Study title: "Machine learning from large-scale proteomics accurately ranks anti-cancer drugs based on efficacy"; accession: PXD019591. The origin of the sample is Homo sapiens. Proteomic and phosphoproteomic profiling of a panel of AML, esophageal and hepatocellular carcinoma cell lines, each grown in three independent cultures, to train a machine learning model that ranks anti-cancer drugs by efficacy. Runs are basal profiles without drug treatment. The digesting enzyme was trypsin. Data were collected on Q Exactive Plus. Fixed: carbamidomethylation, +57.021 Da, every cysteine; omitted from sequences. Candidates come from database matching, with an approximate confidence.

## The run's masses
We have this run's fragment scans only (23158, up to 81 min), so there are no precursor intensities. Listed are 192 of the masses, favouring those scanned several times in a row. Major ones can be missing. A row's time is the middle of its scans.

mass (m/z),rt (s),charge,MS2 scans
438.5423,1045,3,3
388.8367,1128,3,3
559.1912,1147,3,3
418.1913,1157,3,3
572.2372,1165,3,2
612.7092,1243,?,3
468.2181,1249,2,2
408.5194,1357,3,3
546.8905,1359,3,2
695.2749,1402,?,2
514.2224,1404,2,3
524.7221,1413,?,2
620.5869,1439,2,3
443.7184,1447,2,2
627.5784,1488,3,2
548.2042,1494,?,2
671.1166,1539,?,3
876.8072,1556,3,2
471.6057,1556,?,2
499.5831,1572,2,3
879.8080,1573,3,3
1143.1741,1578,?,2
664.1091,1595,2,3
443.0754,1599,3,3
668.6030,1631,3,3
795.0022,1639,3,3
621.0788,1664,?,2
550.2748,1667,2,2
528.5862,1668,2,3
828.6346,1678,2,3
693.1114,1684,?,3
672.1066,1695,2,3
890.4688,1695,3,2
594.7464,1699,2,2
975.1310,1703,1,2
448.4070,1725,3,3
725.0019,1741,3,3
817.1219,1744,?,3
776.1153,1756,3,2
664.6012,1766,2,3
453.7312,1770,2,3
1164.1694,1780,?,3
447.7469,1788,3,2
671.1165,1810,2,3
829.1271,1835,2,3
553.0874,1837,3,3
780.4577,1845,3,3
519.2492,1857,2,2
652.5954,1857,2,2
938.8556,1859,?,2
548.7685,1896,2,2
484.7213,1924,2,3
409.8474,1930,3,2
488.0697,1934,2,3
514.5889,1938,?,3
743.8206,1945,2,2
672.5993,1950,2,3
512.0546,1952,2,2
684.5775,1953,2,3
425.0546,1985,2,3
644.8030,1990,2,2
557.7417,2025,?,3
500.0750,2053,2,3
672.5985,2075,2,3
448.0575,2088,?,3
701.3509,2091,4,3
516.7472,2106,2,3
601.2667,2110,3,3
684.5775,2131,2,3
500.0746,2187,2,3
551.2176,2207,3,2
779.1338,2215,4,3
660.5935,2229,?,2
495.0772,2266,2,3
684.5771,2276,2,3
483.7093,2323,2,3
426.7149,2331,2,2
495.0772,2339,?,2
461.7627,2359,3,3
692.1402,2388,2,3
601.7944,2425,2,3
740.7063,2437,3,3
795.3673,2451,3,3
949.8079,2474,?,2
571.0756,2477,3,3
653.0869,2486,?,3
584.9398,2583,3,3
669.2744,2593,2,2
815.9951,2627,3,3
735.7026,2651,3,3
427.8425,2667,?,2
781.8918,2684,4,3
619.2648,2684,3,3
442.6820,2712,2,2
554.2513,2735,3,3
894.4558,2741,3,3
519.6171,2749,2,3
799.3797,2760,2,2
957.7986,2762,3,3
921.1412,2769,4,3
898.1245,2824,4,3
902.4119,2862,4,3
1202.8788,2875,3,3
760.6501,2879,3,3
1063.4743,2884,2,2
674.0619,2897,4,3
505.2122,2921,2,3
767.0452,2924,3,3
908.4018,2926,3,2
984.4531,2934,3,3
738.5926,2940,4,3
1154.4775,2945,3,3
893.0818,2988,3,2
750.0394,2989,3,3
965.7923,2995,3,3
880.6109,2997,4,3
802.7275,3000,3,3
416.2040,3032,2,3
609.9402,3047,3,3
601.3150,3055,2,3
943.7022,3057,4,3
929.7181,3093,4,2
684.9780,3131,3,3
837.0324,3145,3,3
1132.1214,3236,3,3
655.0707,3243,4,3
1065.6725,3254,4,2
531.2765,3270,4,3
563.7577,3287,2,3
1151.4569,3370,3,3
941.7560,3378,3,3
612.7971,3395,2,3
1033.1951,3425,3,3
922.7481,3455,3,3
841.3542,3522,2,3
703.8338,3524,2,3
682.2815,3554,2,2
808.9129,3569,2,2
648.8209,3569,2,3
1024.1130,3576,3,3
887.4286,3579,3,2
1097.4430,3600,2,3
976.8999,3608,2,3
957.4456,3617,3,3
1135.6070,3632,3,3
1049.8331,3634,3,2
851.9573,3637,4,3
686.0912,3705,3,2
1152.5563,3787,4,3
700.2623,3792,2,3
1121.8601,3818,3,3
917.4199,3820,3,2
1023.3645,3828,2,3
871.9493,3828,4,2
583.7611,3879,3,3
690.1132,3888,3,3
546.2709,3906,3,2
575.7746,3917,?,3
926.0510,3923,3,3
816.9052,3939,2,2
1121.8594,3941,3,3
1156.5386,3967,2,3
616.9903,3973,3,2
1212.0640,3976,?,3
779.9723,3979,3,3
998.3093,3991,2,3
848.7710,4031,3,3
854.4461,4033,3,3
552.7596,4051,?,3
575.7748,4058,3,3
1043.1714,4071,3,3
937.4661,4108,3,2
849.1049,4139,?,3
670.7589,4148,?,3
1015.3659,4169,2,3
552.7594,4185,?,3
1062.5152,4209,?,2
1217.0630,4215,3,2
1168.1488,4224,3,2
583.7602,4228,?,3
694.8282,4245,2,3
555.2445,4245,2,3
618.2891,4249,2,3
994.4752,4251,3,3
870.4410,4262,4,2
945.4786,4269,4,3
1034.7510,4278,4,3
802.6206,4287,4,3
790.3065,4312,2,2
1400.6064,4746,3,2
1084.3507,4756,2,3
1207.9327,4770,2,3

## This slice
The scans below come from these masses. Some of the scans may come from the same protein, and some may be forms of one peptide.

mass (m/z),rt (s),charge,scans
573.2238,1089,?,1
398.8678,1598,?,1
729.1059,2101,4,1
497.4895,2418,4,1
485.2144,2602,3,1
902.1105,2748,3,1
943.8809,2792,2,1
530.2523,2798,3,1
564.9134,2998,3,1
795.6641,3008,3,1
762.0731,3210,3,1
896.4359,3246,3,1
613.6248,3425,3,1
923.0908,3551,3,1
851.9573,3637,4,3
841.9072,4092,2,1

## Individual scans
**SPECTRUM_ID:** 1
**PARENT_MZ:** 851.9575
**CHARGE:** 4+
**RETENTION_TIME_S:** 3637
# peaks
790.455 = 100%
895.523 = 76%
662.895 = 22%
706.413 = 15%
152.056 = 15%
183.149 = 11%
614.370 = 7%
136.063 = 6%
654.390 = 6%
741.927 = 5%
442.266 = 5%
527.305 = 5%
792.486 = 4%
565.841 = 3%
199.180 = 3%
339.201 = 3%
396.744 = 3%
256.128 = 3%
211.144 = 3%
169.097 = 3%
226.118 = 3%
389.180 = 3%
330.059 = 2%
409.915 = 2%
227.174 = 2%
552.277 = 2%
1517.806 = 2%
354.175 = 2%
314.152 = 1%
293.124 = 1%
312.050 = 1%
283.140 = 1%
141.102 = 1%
Plausible peptides:
  ILEGPQQSLSGS(+79.97)PLQPIPASPPPQIPPGLRPR (60%)
  ILEGPQQS(+79.97)LSGSPLQPIPASPPPQIPPGLRPR (15%)
  ILEGPQQSLS(+79.97)GSPLQPIPASPPPQIPPGLRPR (15%)
The doubt is over which residue is modified.
Fragment ions for the leading candidate: int(PA-28) (141.10), int(PA) (169.10), int(PL-28) (183.15), a2 (199.18), int(PL) (211.14), int(PQ) (226.12), b2 (227.17), int(PAS) (256.13), int(GPQ) (283.14), int(PLQ) (339.20), int(PQQ) (354.18), y7^2 (396.74), y11^3 (409.92), y12^3 (442.27), y15^3 (527.31), y10^2 (565.84), y11^2 (614.37), y12^2 (662.90), y13^2 (706.41), y14^2 (741.93), y15^2 (790.46), y7 (792.49), y17^2 (895.52)

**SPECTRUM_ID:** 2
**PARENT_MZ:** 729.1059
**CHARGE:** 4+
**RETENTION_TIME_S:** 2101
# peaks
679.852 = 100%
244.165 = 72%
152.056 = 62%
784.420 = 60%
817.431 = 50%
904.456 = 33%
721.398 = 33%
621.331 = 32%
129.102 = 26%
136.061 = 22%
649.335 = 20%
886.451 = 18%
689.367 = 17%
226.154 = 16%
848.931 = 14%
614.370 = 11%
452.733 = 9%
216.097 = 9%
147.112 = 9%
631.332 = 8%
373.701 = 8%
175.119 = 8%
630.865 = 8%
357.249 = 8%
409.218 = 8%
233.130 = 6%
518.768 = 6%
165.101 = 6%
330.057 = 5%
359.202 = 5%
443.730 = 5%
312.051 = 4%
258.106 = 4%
Plausible peptides:
  GPGPRPSPASSQEGS(+79.97)PQLQHHSSGILPK (85%)
  something unlisted (15%)
Fragment ions: y1-18 (129.10), y1 (147.11), int(SQ) (216.10), y2-18 (226.15), b5^2 (233.13), y2 (244.17), int(QE) (258.11), y3 (357.25), b8^2 (373.70), b9^2 (409.22), b10-18^2 (443.73), b10^2 (452.73), b7-18 (631.33), b7 (649.34), y13^2 (721.40), y15-98^2 (784.42), b9 (817.43), y16-98^2 (848.93), b10-18 (886.45), b10 (904.46)

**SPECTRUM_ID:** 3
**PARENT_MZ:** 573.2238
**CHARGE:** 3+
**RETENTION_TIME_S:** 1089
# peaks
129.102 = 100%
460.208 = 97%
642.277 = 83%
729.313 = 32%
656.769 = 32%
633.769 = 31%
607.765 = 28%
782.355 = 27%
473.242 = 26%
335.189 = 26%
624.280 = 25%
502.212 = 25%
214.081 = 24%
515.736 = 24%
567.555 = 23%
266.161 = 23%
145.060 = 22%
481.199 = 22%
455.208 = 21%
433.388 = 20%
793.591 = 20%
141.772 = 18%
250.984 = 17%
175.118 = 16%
Plausible peptides:
  GSSSSS(+79.97)PEHSASSDSTK (85%)
  something unlisted (15%)
Fragment ions: y1-18 (129.10), b2 (145.06), b3-18 (214.08), y3 (335.19), y9^2 (460.21), prec-17^3 (567.56), y12-98^2 (607.77), y6 (624.28), y12^2 (656.77), y8 (782.36)

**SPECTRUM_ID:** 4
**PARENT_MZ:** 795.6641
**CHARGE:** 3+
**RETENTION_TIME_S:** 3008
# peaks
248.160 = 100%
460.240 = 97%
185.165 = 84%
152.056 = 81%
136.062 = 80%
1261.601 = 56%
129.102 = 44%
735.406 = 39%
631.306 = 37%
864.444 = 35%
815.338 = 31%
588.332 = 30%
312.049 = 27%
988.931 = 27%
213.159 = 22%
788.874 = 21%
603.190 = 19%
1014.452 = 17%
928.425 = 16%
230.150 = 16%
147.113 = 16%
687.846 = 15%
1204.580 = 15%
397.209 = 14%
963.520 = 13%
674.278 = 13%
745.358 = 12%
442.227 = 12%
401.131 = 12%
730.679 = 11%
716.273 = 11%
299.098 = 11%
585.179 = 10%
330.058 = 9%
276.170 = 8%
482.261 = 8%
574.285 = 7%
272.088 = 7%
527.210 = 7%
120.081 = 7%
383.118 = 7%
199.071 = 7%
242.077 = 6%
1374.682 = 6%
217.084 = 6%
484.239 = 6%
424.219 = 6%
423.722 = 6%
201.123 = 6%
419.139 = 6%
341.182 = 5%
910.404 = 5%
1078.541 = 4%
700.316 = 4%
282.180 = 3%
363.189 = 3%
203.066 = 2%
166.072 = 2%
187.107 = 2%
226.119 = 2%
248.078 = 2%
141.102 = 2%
Plausible peptides:
  VIS(+79.97)DSESDIGGS(+79.97)DVEFKPDTK (80%)
  VISDS(+79.97)ESDIGGS(+79.97)DVEFKPDTK (20%)
The doubt is over which residue is modified.
Fragment ions for the leading candidate: imm(F) (120.08), y1-18 (129.10), y1 (147.11), a2 (185.17), int(SE-18) (199.07), int(DS) (203.07), b2 (213.16), int(SE) (217.08), y2-18 (230.15), y2 (248.16), int(FK) (276.17), b3-98 (282.18), int(KPD) (341.18), y3 (363.19), b4-98 (397.21), int(DSES) (419.14), y7-18^2 (423.72), y7-17^2 (424.22), y4-18 (442.23), y4 (460.24), y8^2 (482.26), b5-98 (484.24), y10-98^2 (574.29), y5 (588.33), y12-98^2 (631.31), y13-98^2 (687.85), b7-98 (700.32), y6 (735.41), y14-98^2 (745.36), y15-98^2 (788.87), b8-98 (815.34), y7 (864.44), b9-98 (928.43), y8 (963.52), y9 (1078.54), y11-98 (1204.58), y12-98 (1261.60), y13-98 (1374.68)

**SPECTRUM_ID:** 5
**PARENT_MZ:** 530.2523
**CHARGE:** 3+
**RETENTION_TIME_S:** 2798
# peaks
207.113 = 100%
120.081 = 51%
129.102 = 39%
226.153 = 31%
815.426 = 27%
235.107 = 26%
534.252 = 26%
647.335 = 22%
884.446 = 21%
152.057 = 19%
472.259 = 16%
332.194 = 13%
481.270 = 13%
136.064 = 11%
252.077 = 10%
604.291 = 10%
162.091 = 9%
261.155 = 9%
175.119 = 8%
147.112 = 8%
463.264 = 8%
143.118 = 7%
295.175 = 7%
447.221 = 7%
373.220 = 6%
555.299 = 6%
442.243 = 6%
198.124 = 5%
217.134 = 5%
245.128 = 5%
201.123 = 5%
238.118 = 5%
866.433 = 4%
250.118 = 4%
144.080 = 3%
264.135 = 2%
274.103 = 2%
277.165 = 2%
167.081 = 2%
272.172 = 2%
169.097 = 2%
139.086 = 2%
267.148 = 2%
Plausible peptides:
  SFFPKS(+79.97)PALSDANK (99%)
Fragment ions: imm(F) (120.08), y1-18 (129.10), y1 (147.11), int(PA) (169.10), int(LS) (201.12), a2 (207.11), int(FP-28) (217.13), int(PK) (226.15), b2 (235.11), int(FP) (245.13), y2 (261.16), int(SDA) (274.10), y3 (332.19), int(FPK) (373.22), y4 (447.22), y5 (534.25), y11-98^2 (555.30), y11^2 (604.29), y6 (647.34), y8 (815.43), y9-98 (884.45)

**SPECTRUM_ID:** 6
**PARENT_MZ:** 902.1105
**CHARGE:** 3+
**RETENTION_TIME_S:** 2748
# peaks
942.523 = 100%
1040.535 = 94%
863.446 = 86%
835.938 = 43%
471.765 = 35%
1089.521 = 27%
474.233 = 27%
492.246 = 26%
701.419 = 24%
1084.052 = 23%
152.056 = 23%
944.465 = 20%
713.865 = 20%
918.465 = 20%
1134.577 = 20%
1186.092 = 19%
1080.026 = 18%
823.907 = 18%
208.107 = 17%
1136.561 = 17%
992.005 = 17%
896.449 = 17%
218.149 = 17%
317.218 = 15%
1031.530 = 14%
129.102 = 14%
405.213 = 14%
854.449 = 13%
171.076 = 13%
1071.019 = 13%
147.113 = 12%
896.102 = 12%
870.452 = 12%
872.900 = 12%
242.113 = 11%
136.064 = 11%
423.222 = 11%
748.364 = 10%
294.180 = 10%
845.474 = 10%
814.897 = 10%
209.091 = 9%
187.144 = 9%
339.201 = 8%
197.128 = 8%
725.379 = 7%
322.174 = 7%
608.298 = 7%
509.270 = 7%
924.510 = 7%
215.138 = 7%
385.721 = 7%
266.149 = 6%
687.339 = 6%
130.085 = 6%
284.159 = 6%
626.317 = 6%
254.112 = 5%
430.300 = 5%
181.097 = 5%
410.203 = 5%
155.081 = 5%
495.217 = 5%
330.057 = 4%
Plausible peptides:
  QPLTSPGSVS(+79.97)PSRDSSVPGSPSSIVAK (90%)
Fragment ions: y1-18 (129.10), y1-17 (130.09), y1 (147.11), int(PG) (155.08), int(LT-28) (187.14), int(VP) (197.13), b2-18 (208.11), b2-17 (209.09), int(LT) (215.14), y2 (218.15), int(SPG) (242.11), int(SVP-18) (266.15), int(SVP) (284.16), y3 (317.22), b3-17 (322.17), b3 (339.20), y8-18^2 (385.72), b4-17 (423.22), y4 (430.30), y10^2 (471.77), b5-18 (509.27), y7 (701.42), y17^2 (835.94), y9 (845.47), y18-98^2 (870.45), b17-18^2 (872.90), prec-18^3 (896.10), y10-18 (924.51), y10 (942.52), y21-98^2 (992.01), y22-98^2 (1040.54), y23-98^2 (1084.05), y22^2 (1089.52), y24-98^2 (1134.58)

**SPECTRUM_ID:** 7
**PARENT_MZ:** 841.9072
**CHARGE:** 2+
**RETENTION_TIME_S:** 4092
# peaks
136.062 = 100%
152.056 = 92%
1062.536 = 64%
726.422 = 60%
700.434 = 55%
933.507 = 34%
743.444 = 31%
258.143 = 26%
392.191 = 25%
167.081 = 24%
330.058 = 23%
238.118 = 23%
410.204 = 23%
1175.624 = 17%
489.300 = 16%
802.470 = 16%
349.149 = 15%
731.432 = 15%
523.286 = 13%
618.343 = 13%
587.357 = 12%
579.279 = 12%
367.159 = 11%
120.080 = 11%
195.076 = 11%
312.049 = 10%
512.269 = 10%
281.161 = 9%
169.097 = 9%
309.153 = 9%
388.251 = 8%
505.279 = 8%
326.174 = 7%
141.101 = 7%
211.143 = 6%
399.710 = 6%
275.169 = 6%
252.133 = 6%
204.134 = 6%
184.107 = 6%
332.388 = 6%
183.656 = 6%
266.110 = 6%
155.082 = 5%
Plausible peptides:
  AS(+79.97)PATIEMAIETLQK (95%)
Fragment ions: b3-98 (238.12), y2-17 (258.14), y2 (275.17), b4-98 (309.15), y3 (388.25), b5-98 (410.20), y4 (489.30), int(PATIE) (512.27), b6-98 (523.29), y5 (618.34), y6 (731.43), y7 (802.47), y8 (933.51), y9 (1062.54), y10 (1175.62)

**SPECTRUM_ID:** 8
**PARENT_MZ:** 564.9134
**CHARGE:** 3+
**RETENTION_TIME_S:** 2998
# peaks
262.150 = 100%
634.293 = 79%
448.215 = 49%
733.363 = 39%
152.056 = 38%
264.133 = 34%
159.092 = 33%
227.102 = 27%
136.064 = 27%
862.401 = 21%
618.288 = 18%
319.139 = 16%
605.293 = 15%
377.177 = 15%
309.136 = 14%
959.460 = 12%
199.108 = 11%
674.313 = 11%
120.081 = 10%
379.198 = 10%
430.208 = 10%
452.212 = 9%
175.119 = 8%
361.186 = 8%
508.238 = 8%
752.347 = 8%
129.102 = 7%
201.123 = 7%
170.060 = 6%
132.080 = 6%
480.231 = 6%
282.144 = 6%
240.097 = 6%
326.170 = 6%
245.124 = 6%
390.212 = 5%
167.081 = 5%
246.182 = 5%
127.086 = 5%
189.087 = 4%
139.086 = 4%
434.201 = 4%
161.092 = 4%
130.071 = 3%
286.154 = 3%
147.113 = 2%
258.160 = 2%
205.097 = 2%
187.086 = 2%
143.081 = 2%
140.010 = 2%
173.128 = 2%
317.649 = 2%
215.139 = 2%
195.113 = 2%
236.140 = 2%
Plausible peptides:
  STS(+79.97)PPPSPEVWADSR (85%)
  STSPPPS(+79.97)PEVWADSR (10%)
The doubt is over which residue is modified.
Fragment ions for the leading candidate: imm(W) (159.09), a2 (161.09), y1 (175.12), b2 (189.09), int(PP) (195.11), int(PE-28) (199.11), int(PE) (227.10), y2-17 (245.12), int(VW-28) (258.16), y2 (262.15), int(PPS-18) (264.13), int(PPS) (282.14), int(VW) (286.15), y5-17^2 (309.14), y5^2 (317.65), int(PEV) (326.17), y3 (377.18), int(PPPS) (379.20), y4-18 (430.21), y4 (448.22), b5-98 (452.21), y8^2 (480.23), int(PPSPE) (508.24), int(PPPSPE) (605.29), y5 (634.29), y6 (733.36), y7 (862.40), y8 (959.46)

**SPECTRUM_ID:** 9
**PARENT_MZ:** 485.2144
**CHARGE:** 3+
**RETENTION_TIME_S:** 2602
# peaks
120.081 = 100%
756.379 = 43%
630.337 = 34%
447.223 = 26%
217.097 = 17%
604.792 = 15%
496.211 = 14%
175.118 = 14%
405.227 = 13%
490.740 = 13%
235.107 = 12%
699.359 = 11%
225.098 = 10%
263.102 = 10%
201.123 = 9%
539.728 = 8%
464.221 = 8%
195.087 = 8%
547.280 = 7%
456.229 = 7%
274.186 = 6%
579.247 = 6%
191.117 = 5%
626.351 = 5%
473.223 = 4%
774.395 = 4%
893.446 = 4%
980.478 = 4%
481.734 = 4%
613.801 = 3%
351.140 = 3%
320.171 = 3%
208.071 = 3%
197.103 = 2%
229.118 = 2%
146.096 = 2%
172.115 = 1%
Plausible peptides:
  FDLSHGS(+79.97)PQMVR (99%)
Fragment ions: imm(F) (120.08), y1 (175.12), int(HG) (195.09), int(SH-28) (197.10), int(LS) (201.12), int(SH) (225.10), int(DL) (229.12), a2 (235.11), b2 (263.10), y2 (274.19), y3 (405.23), y8-98^2 (447.22), int(PQMV) (456.23), y9-98^2 (490.74), y8^2 (496.21), y9^2 (539.73), y10-98^2 (547.28), y11-98^2 (604.79), y5 (630.34), y6-98 (699.36), y7-98 (756.38), y8-98 (893.45), y9-98 (980.48)

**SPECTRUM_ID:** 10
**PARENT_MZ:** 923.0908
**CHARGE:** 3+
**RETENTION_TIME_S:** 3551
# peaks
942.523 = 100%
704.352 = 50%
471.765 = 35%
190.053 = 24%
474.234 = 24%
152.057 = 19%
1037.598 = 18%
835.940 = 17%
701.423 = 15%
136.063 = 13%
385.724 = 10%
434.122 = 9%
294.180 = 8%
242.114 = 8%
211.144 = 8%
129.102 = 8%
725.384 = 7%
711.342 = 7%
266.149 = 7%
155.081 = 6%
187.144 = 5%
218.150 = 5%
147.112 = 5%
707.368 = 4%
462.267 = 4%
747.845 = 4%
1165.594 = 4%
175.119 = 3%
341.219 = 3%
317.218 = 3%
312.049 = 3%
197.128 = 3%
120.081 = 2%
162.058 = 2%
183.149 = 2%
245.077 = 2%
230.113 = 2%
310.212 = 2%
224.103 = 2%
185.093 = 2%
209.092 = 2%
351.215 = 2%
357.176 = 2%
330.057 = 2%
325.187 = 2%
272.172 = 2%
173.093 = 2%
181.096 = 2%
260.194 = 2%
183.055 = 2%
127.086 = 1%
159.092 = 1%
Against scan 6, this peptide measures about 62.94 Da heavier. Shared peaks include scan 6's y1, y2, y3, y7, y10, y10^2 and y17^2.
Plausible peptides:
  (-17.03)-QPLTS(+79.97)PGSVS(+79.97)PSRDSSVPGSPSSIVAK (50%)
  (-17.03)-QPLTS(+79.97)PGS(+79.97)VSPSRDSSVPGSPSSIVAK (10%)
  (-17.03)-QPLT(+79.97)SPGSVS(+79.97)PSRDSSVPGSPSSIVAK (10%)
  (-17.03)-QPLT(+79.97)S(+79.97)PGSVSPSRDSSVPGSPSSIVAK (5%)
  something unlisted (25%)
The doubt is over which residue is modified.
Fragment ions for the leading candidate: int(PG-28) (127.09), y1-18 (129.10), y1 (147.11), int(PG) (155.08), a2 (181.10), int(PL-28) (183.15), int(PS) (185.09), int(VP) (197.13), b2 (209.09), int(PL) (211.14), y2 (218.15), int(PGS-18) (224.10), int(PGS) (242.11), a3 (294.18), y3 (317.22), y7^2 (351.22), y8-18^2 (385.72), y10^2 (471.77), y7 (701.42), y17^2 (835.94), y10 (942.52)

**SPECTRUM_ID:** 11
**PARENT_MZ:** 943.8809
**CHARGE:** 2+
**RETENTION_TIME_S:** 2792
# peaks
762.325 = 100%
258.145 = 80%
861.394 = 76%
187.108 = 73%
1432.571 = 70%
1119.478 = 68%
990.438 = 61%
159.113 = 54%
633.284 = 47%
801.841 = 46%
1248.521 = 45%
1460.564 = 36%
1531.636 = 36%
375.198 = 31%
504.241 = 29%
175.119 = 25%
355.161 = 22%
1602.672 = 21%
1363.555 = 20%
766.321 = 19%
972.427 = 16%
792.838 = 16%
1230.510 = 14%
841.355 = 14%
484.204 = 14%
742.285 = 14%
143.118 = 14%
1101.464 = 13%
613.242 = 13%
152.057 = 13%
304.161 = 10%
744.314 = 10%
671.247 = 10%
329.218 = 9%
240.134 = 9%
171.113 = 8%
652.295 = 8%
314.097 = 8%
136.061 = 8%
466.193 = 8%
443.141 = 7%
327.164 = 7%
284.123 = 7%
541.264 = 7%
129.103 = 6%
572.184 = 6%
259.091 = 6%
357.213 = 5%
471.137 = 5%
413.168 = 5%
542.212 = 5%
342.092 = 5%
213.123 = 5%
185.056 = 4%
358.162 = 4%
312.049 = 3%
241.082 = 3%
Plausible peptides:
  SVAVS(+79.97)DEEEVEEEAER (99%)
Fragment ions: int(VA-28) (143.12), a2 (159.11), int(VA) (171.11), y1 (175.12), b2 (187.11), b3-18 (240.13), int(EE-18) (241.08), b3 (258.15), int(EE) (259.09), y2 (304.16), a4 (329.22), b4 (357.21), int(EEV) (358.16), y3 (375.20), y4 (504.24), b6-98 (541.26), y5 (633.28), y6-18 (744.31), y6 (762.33), y13-98^2 (766.32), y14-98^2 (801.84), y7 (861.39), y8-18 (972.43), y8 (990.44), y9-18 (1101.46), y9 (1119.48), y10-18 (1230.51), y10 (1248.52), y11 (1363.56), y12-98 (1432.57), y13-98 (1531.64), y14-98 (1602.67)

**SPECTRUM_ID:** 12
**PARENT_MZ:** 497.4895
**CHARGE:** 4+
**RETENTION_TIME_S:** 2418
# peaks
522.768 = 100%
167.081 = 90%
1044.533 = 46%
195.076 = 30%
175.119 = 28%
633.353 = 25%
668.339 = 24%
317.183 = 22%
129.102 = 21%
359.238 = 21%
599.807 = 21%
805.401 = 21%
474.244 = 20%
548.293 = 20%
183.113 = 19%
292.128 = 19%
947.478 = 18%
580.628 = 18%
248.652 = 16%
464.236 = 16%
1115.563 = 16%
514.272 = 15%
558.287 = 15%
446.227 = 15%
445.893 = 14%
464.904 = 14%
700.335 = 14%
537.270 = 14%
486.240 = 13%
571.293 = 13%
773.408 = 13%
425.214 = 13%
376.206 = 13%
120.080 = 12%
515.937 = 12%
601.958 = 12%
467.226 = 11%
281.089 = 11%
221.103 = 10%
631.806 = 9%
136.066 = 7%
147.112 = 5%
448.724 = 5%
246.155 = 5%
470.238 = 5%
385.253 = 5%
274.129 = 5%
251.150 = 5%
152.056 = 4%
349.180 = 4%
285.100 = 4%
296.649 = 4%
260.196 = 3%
Plausible peptides:
  LS(+79.97)PPLHM(+15.99)APGAGEHHLAR (99%)
Fragment ions: y1 (175.12), b2-98 (183.11), y2 (246.16), y4^2 (248.65), int(LH) (251.15), b2 (281.09), int(HM(+15.99)) (285.10), y5^2 (317.18), y3 (359.24), y13^3 (467.23), y9^2 (474.24), y10^2 (522.77), y15^3 (537.27), y11^2 (558.29), y12-64^2 (599.81), y12^2 (631.81), y5 (633.35), y13-64^2 (668.34), y13^2 (700.34), y15-64^2 (773.41), y15^2 (805.40), y9 (947.48), y10 (1044.53), y11 (1115.56)

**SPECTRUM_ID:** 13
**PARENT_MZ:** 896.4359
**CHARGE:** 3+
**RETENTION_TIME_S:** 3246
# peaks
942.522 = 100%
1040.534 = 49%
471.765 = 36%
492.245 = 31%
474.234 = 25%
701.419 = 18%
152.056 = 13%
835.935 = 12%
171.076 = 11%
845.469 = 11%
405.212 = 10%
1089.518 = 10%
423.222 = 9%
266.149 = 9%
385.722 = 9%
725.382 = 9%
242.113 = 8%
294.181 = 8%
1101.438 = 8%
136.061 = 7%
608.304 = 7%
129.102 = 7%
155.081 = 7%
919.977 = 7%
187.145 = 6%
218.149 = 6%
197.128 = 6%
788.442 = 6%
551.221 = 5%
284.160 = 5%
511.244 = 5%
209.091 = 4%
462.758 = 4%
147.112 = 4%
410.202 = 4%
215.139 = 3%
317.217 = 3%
Compared with scan 6, this peptide measures about 17.02 Da lighter. Shared peaks include scan 6's y2, y3, y7, y9, y10, y10^2, y17^2 and y22^2.
Plausible peptides:
  (-17.03)-QPLTSPGSVS(+79.97)PSRDSSVPGSPSSIVAK (85%)
  something unlisted (15%)
Fragment ions: y1-18 (129.10), y1 (147.11), int(PG) (155.08), int(LT-28) (187.15), int(VP) (197.13), b2 (209.09), int(LT) (215.14), y2 (218.15), int(SPG) (242.11), int(SVP-18) (266.15), int(SVP) (284.16), a3 (294.18), y3 (317.22), y8-18^2 (385.72), b4-18 (405.21), b4 (423.22), y10-18^2 (462.76), y10^2 (471.77), b5-18 (492.25), y7 (701.42), y8 (788.44), y17^2 (835.94), y9 (845.47), y19-98^2 (919.98), y10 (942.52), y22-98^2 (1040.53), y22^2 (1089.52)

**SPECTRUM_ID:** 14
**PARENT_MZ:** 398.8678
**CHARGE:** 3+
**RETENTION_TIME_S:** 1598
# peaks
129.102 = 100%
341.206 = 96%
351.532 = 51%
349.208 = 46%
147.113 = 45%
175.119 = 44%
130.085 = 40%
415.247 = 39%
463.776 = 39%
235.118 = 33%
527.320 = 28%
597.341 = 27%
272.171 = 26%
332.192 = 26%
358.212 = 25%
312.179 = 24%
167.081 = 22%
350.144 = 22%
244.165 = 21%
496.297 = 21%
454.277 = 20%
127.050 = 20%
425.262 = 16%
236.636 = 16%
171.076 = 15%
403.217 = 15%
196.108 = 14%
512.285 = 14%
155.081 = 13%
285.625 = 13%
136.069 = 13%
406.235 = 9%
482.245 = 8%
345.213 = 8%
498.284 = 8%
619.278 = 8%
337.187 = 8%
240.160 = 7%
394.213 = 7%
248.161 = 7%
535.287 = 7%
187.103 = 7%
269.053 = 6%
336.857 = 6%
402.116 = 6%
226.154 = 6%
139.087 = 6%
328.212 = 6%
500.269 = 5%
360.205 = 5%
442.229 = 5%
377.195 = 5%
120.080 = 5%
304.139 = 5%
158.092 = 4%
Plausible peptides:
  TS(+79.97)PGRPLGTTK (95%)
  T(+79.97)SPGRPLGTTK (5%)
The doubt is over which residue is modified.
Fragment ions for the leading candidate: y1-18 (129.10), y1-17 (130.09), y1 (147.11), b2-98 (171.08), y2 (248.16), b2 (269.05), y3 (349.21), y8^2 (415.25), y9^2 (463.78), y10-98^2 (498.28)

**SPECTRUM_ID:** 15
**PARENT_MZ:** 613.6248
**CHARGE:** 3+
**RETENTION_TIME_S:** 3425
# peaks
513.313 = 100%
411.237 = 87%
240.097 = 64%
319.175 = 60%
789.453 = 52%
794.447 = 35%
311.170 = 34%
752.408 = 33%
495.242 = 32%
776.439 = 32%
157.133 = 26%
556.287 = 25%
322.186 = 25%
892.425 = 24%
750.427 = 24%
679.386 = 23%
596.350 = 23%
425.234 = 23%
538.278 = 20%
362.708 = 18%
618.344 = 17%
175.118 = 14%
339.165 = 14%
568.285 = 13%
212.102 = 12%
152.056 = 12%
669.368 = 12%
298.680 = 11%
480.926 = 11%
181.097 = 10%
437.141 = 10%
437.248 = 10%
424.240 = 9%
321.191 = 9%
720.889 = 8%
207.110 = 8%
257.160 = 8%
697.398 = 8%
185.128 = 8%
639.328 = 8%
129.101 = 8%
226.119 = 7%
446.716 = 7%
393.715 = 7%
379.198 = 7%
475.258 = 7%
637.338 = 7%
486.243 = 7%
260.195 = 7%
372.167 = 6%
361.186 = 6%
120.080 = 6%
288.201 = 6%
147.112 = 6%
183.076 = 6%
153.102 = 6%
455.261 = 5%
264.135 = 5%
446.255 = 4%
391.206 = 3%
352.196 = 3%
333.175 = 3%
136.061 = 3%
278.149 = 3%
Plausible peptides:
  ALHSFIT(+79.97)PPTT(+79.97)PQLR (98%)
Fragment ions: imm(F) (120.08), a2 (157.13), y1 (175.12), b2 (185.13), int(PQ) (226.12), y4^2 (257.16), y2 (288.20), y5-98^2 (298.68), b3 (322.19), int(HSF) (372.17), b4-18 (391.21), b8-98^2 (425.23), y8-98^2 (446.26), y7^2 (446.72), y8^2 (495.24), y4 (513.31), b5-18 (538.28), b5 (556.29), y5-98 (596.35), b6 (669.37), y6-98 (697.40), b7-98 (752.41), y7-98 (794.45), y7 (892.43)

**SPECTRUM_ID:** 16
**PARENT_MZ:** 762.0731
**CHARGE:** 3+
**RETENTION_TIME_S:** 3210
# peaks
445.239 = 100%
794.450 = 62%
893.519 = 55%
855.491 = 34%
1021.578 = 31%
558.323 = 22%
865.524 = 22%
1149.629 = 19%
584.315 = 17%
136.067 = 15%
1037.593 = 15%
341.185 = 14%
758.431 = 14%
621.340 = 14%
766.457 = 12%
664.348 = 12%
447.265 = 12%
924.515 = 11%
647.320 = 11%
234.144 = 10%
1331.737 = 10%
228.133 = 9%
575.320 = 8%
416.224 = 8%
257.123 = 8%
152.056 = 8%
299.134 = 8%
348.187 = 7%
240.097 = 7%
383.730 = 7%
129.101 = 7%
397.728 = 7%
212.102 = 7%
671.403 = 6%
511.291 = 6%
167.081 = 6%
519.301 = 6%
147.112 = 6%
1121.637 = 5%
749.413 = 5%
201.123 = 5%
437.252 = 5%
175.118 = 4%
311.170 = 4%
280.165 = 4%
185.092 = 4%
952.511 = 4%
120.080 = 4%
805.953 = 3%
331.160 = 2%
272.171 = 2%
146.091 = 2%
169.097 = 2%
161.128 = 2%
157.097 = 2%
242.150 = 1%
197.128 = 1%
Plausible peptides:
  TASRPAPLVQQLS(+79.97)PSLLPNSK (99%)
Fragment ions: y1-18 (129.10), y1 (147.11), int(PS-28) (157.10), int(PS-18) (167.08), int(PA) (169.10), int(PS) (185.09), int(SL) (201.12), int(PN) (212.10), int(VQ) (228.13), y2 (234.14), int(QL) (242.15), int(QQ) (257.12), int(PNS) (299.13), y3-17 (331.16), b7^2 (341.19), y3 (348.19), b8^2 (397.73), b4 (416.22), y4 (445.24), b9^2 (447.27), b10^2 (511.29), y10-98^2 (519.30), y5 (558.32), b11^2 (575.32), b6 (584.32), y6 (671.40), y7 (758.43), a8 (766.46), b8 (794.45), y8 (855.49), a9 (865.52), b9 (893.52), y9-98 (924.52), b10 (1021.58), y10-98 (1037.59), a11 (1121.64), b11 (1149.63), b13-98 (1331.74)

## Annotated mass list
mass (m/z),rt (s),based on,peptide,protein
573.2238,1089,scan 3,GSSSSS(+79.97)PEHSASSDSTK,USP36
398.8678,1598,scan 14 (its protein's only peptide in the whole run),TS(+79.97)PGRPLGTTK (site uncertain),C5orf24 (rests on one peptide)
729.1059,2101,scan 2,GPGPRPSPASSQEGS(+79.97)PQLQHHSSGILPK,PSD4
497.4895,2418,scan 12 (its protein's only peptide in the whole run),LS(+79.97)PPLHM(+15.99)APGAGEHHLAR,MEX3B (rests on one peptide)
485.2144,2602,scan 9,FDLSHGS(+79.97)PQMVR,KSR1
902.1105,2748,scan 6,QPLTSPGSVS(+79.97)PSRDSSVPGSPSSIVAK,DMTN
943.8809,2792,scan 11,SVAVS(+79.97)DEEEVEEEAER,MORC2
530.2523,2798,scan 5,SFFPKS(+79.97)PALSDANK,MSH6
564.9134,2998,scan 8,STS(+79.97)PPPSPEVWADSR (site uncertain),DMTN
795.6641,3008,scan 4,VIS(+79.97)DSESDIGGS(+79.97)DVEFKPDTK (site uncertain),MSH6
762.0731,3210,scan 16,TASRPAPLVQQLS(+79.97)PSLLPNSK,MORC2
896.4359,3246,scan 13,(-17.03)-QPLTSPGSVS(+79.97)PSRDSSVPGSPSSIVAK,DMTN
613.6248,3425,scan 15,ALHSFIT(+79.97)PPTT(+79.97)PQLR,KSR1
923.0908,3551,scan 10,(-17.03)-QPLTS(+79.97)PGSVS(+79.97)PSRDSSVPGSPSSIVAK (uncertain),"DMTN, if the peptide is right"
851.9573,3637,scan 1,ILEGPQQSLSGS(+79.97)PLQPIPASPPPQIPPGLRPR (site uncertain),POLR1G
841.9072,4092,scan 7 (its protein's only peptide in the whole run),AS(+79.97)PATIEMAIETLQK,RFX3 (rests on one peptide)

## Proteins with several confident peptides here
- Scans 4 and 5: 2 peptides of DNA mismatch repair protein Msh6 (MSH6, P52701). These scans cover residues 9-22 and 250-270 of its 1360 residues.
- Scans 6, 8 and 13: 2 peptides of Dematin (DMTN, Q08495). These scans cover residues 7-33 and 90-104 of its 405 residues. Scan 10 may belong here too.
- Scans 9 and 15: 2 peptides of Kinase suppressor of Ras 1 (KSR1, Q8IVT5). These scans cover residues 264-278 and 328-339 of its 923 residues.
- Scans 11 and 16: 2 peptides of ATPase MORC2 (MORC2, Q9Y6X9). These scans cover residues 684-704 and 739-754 of its 1032 residues.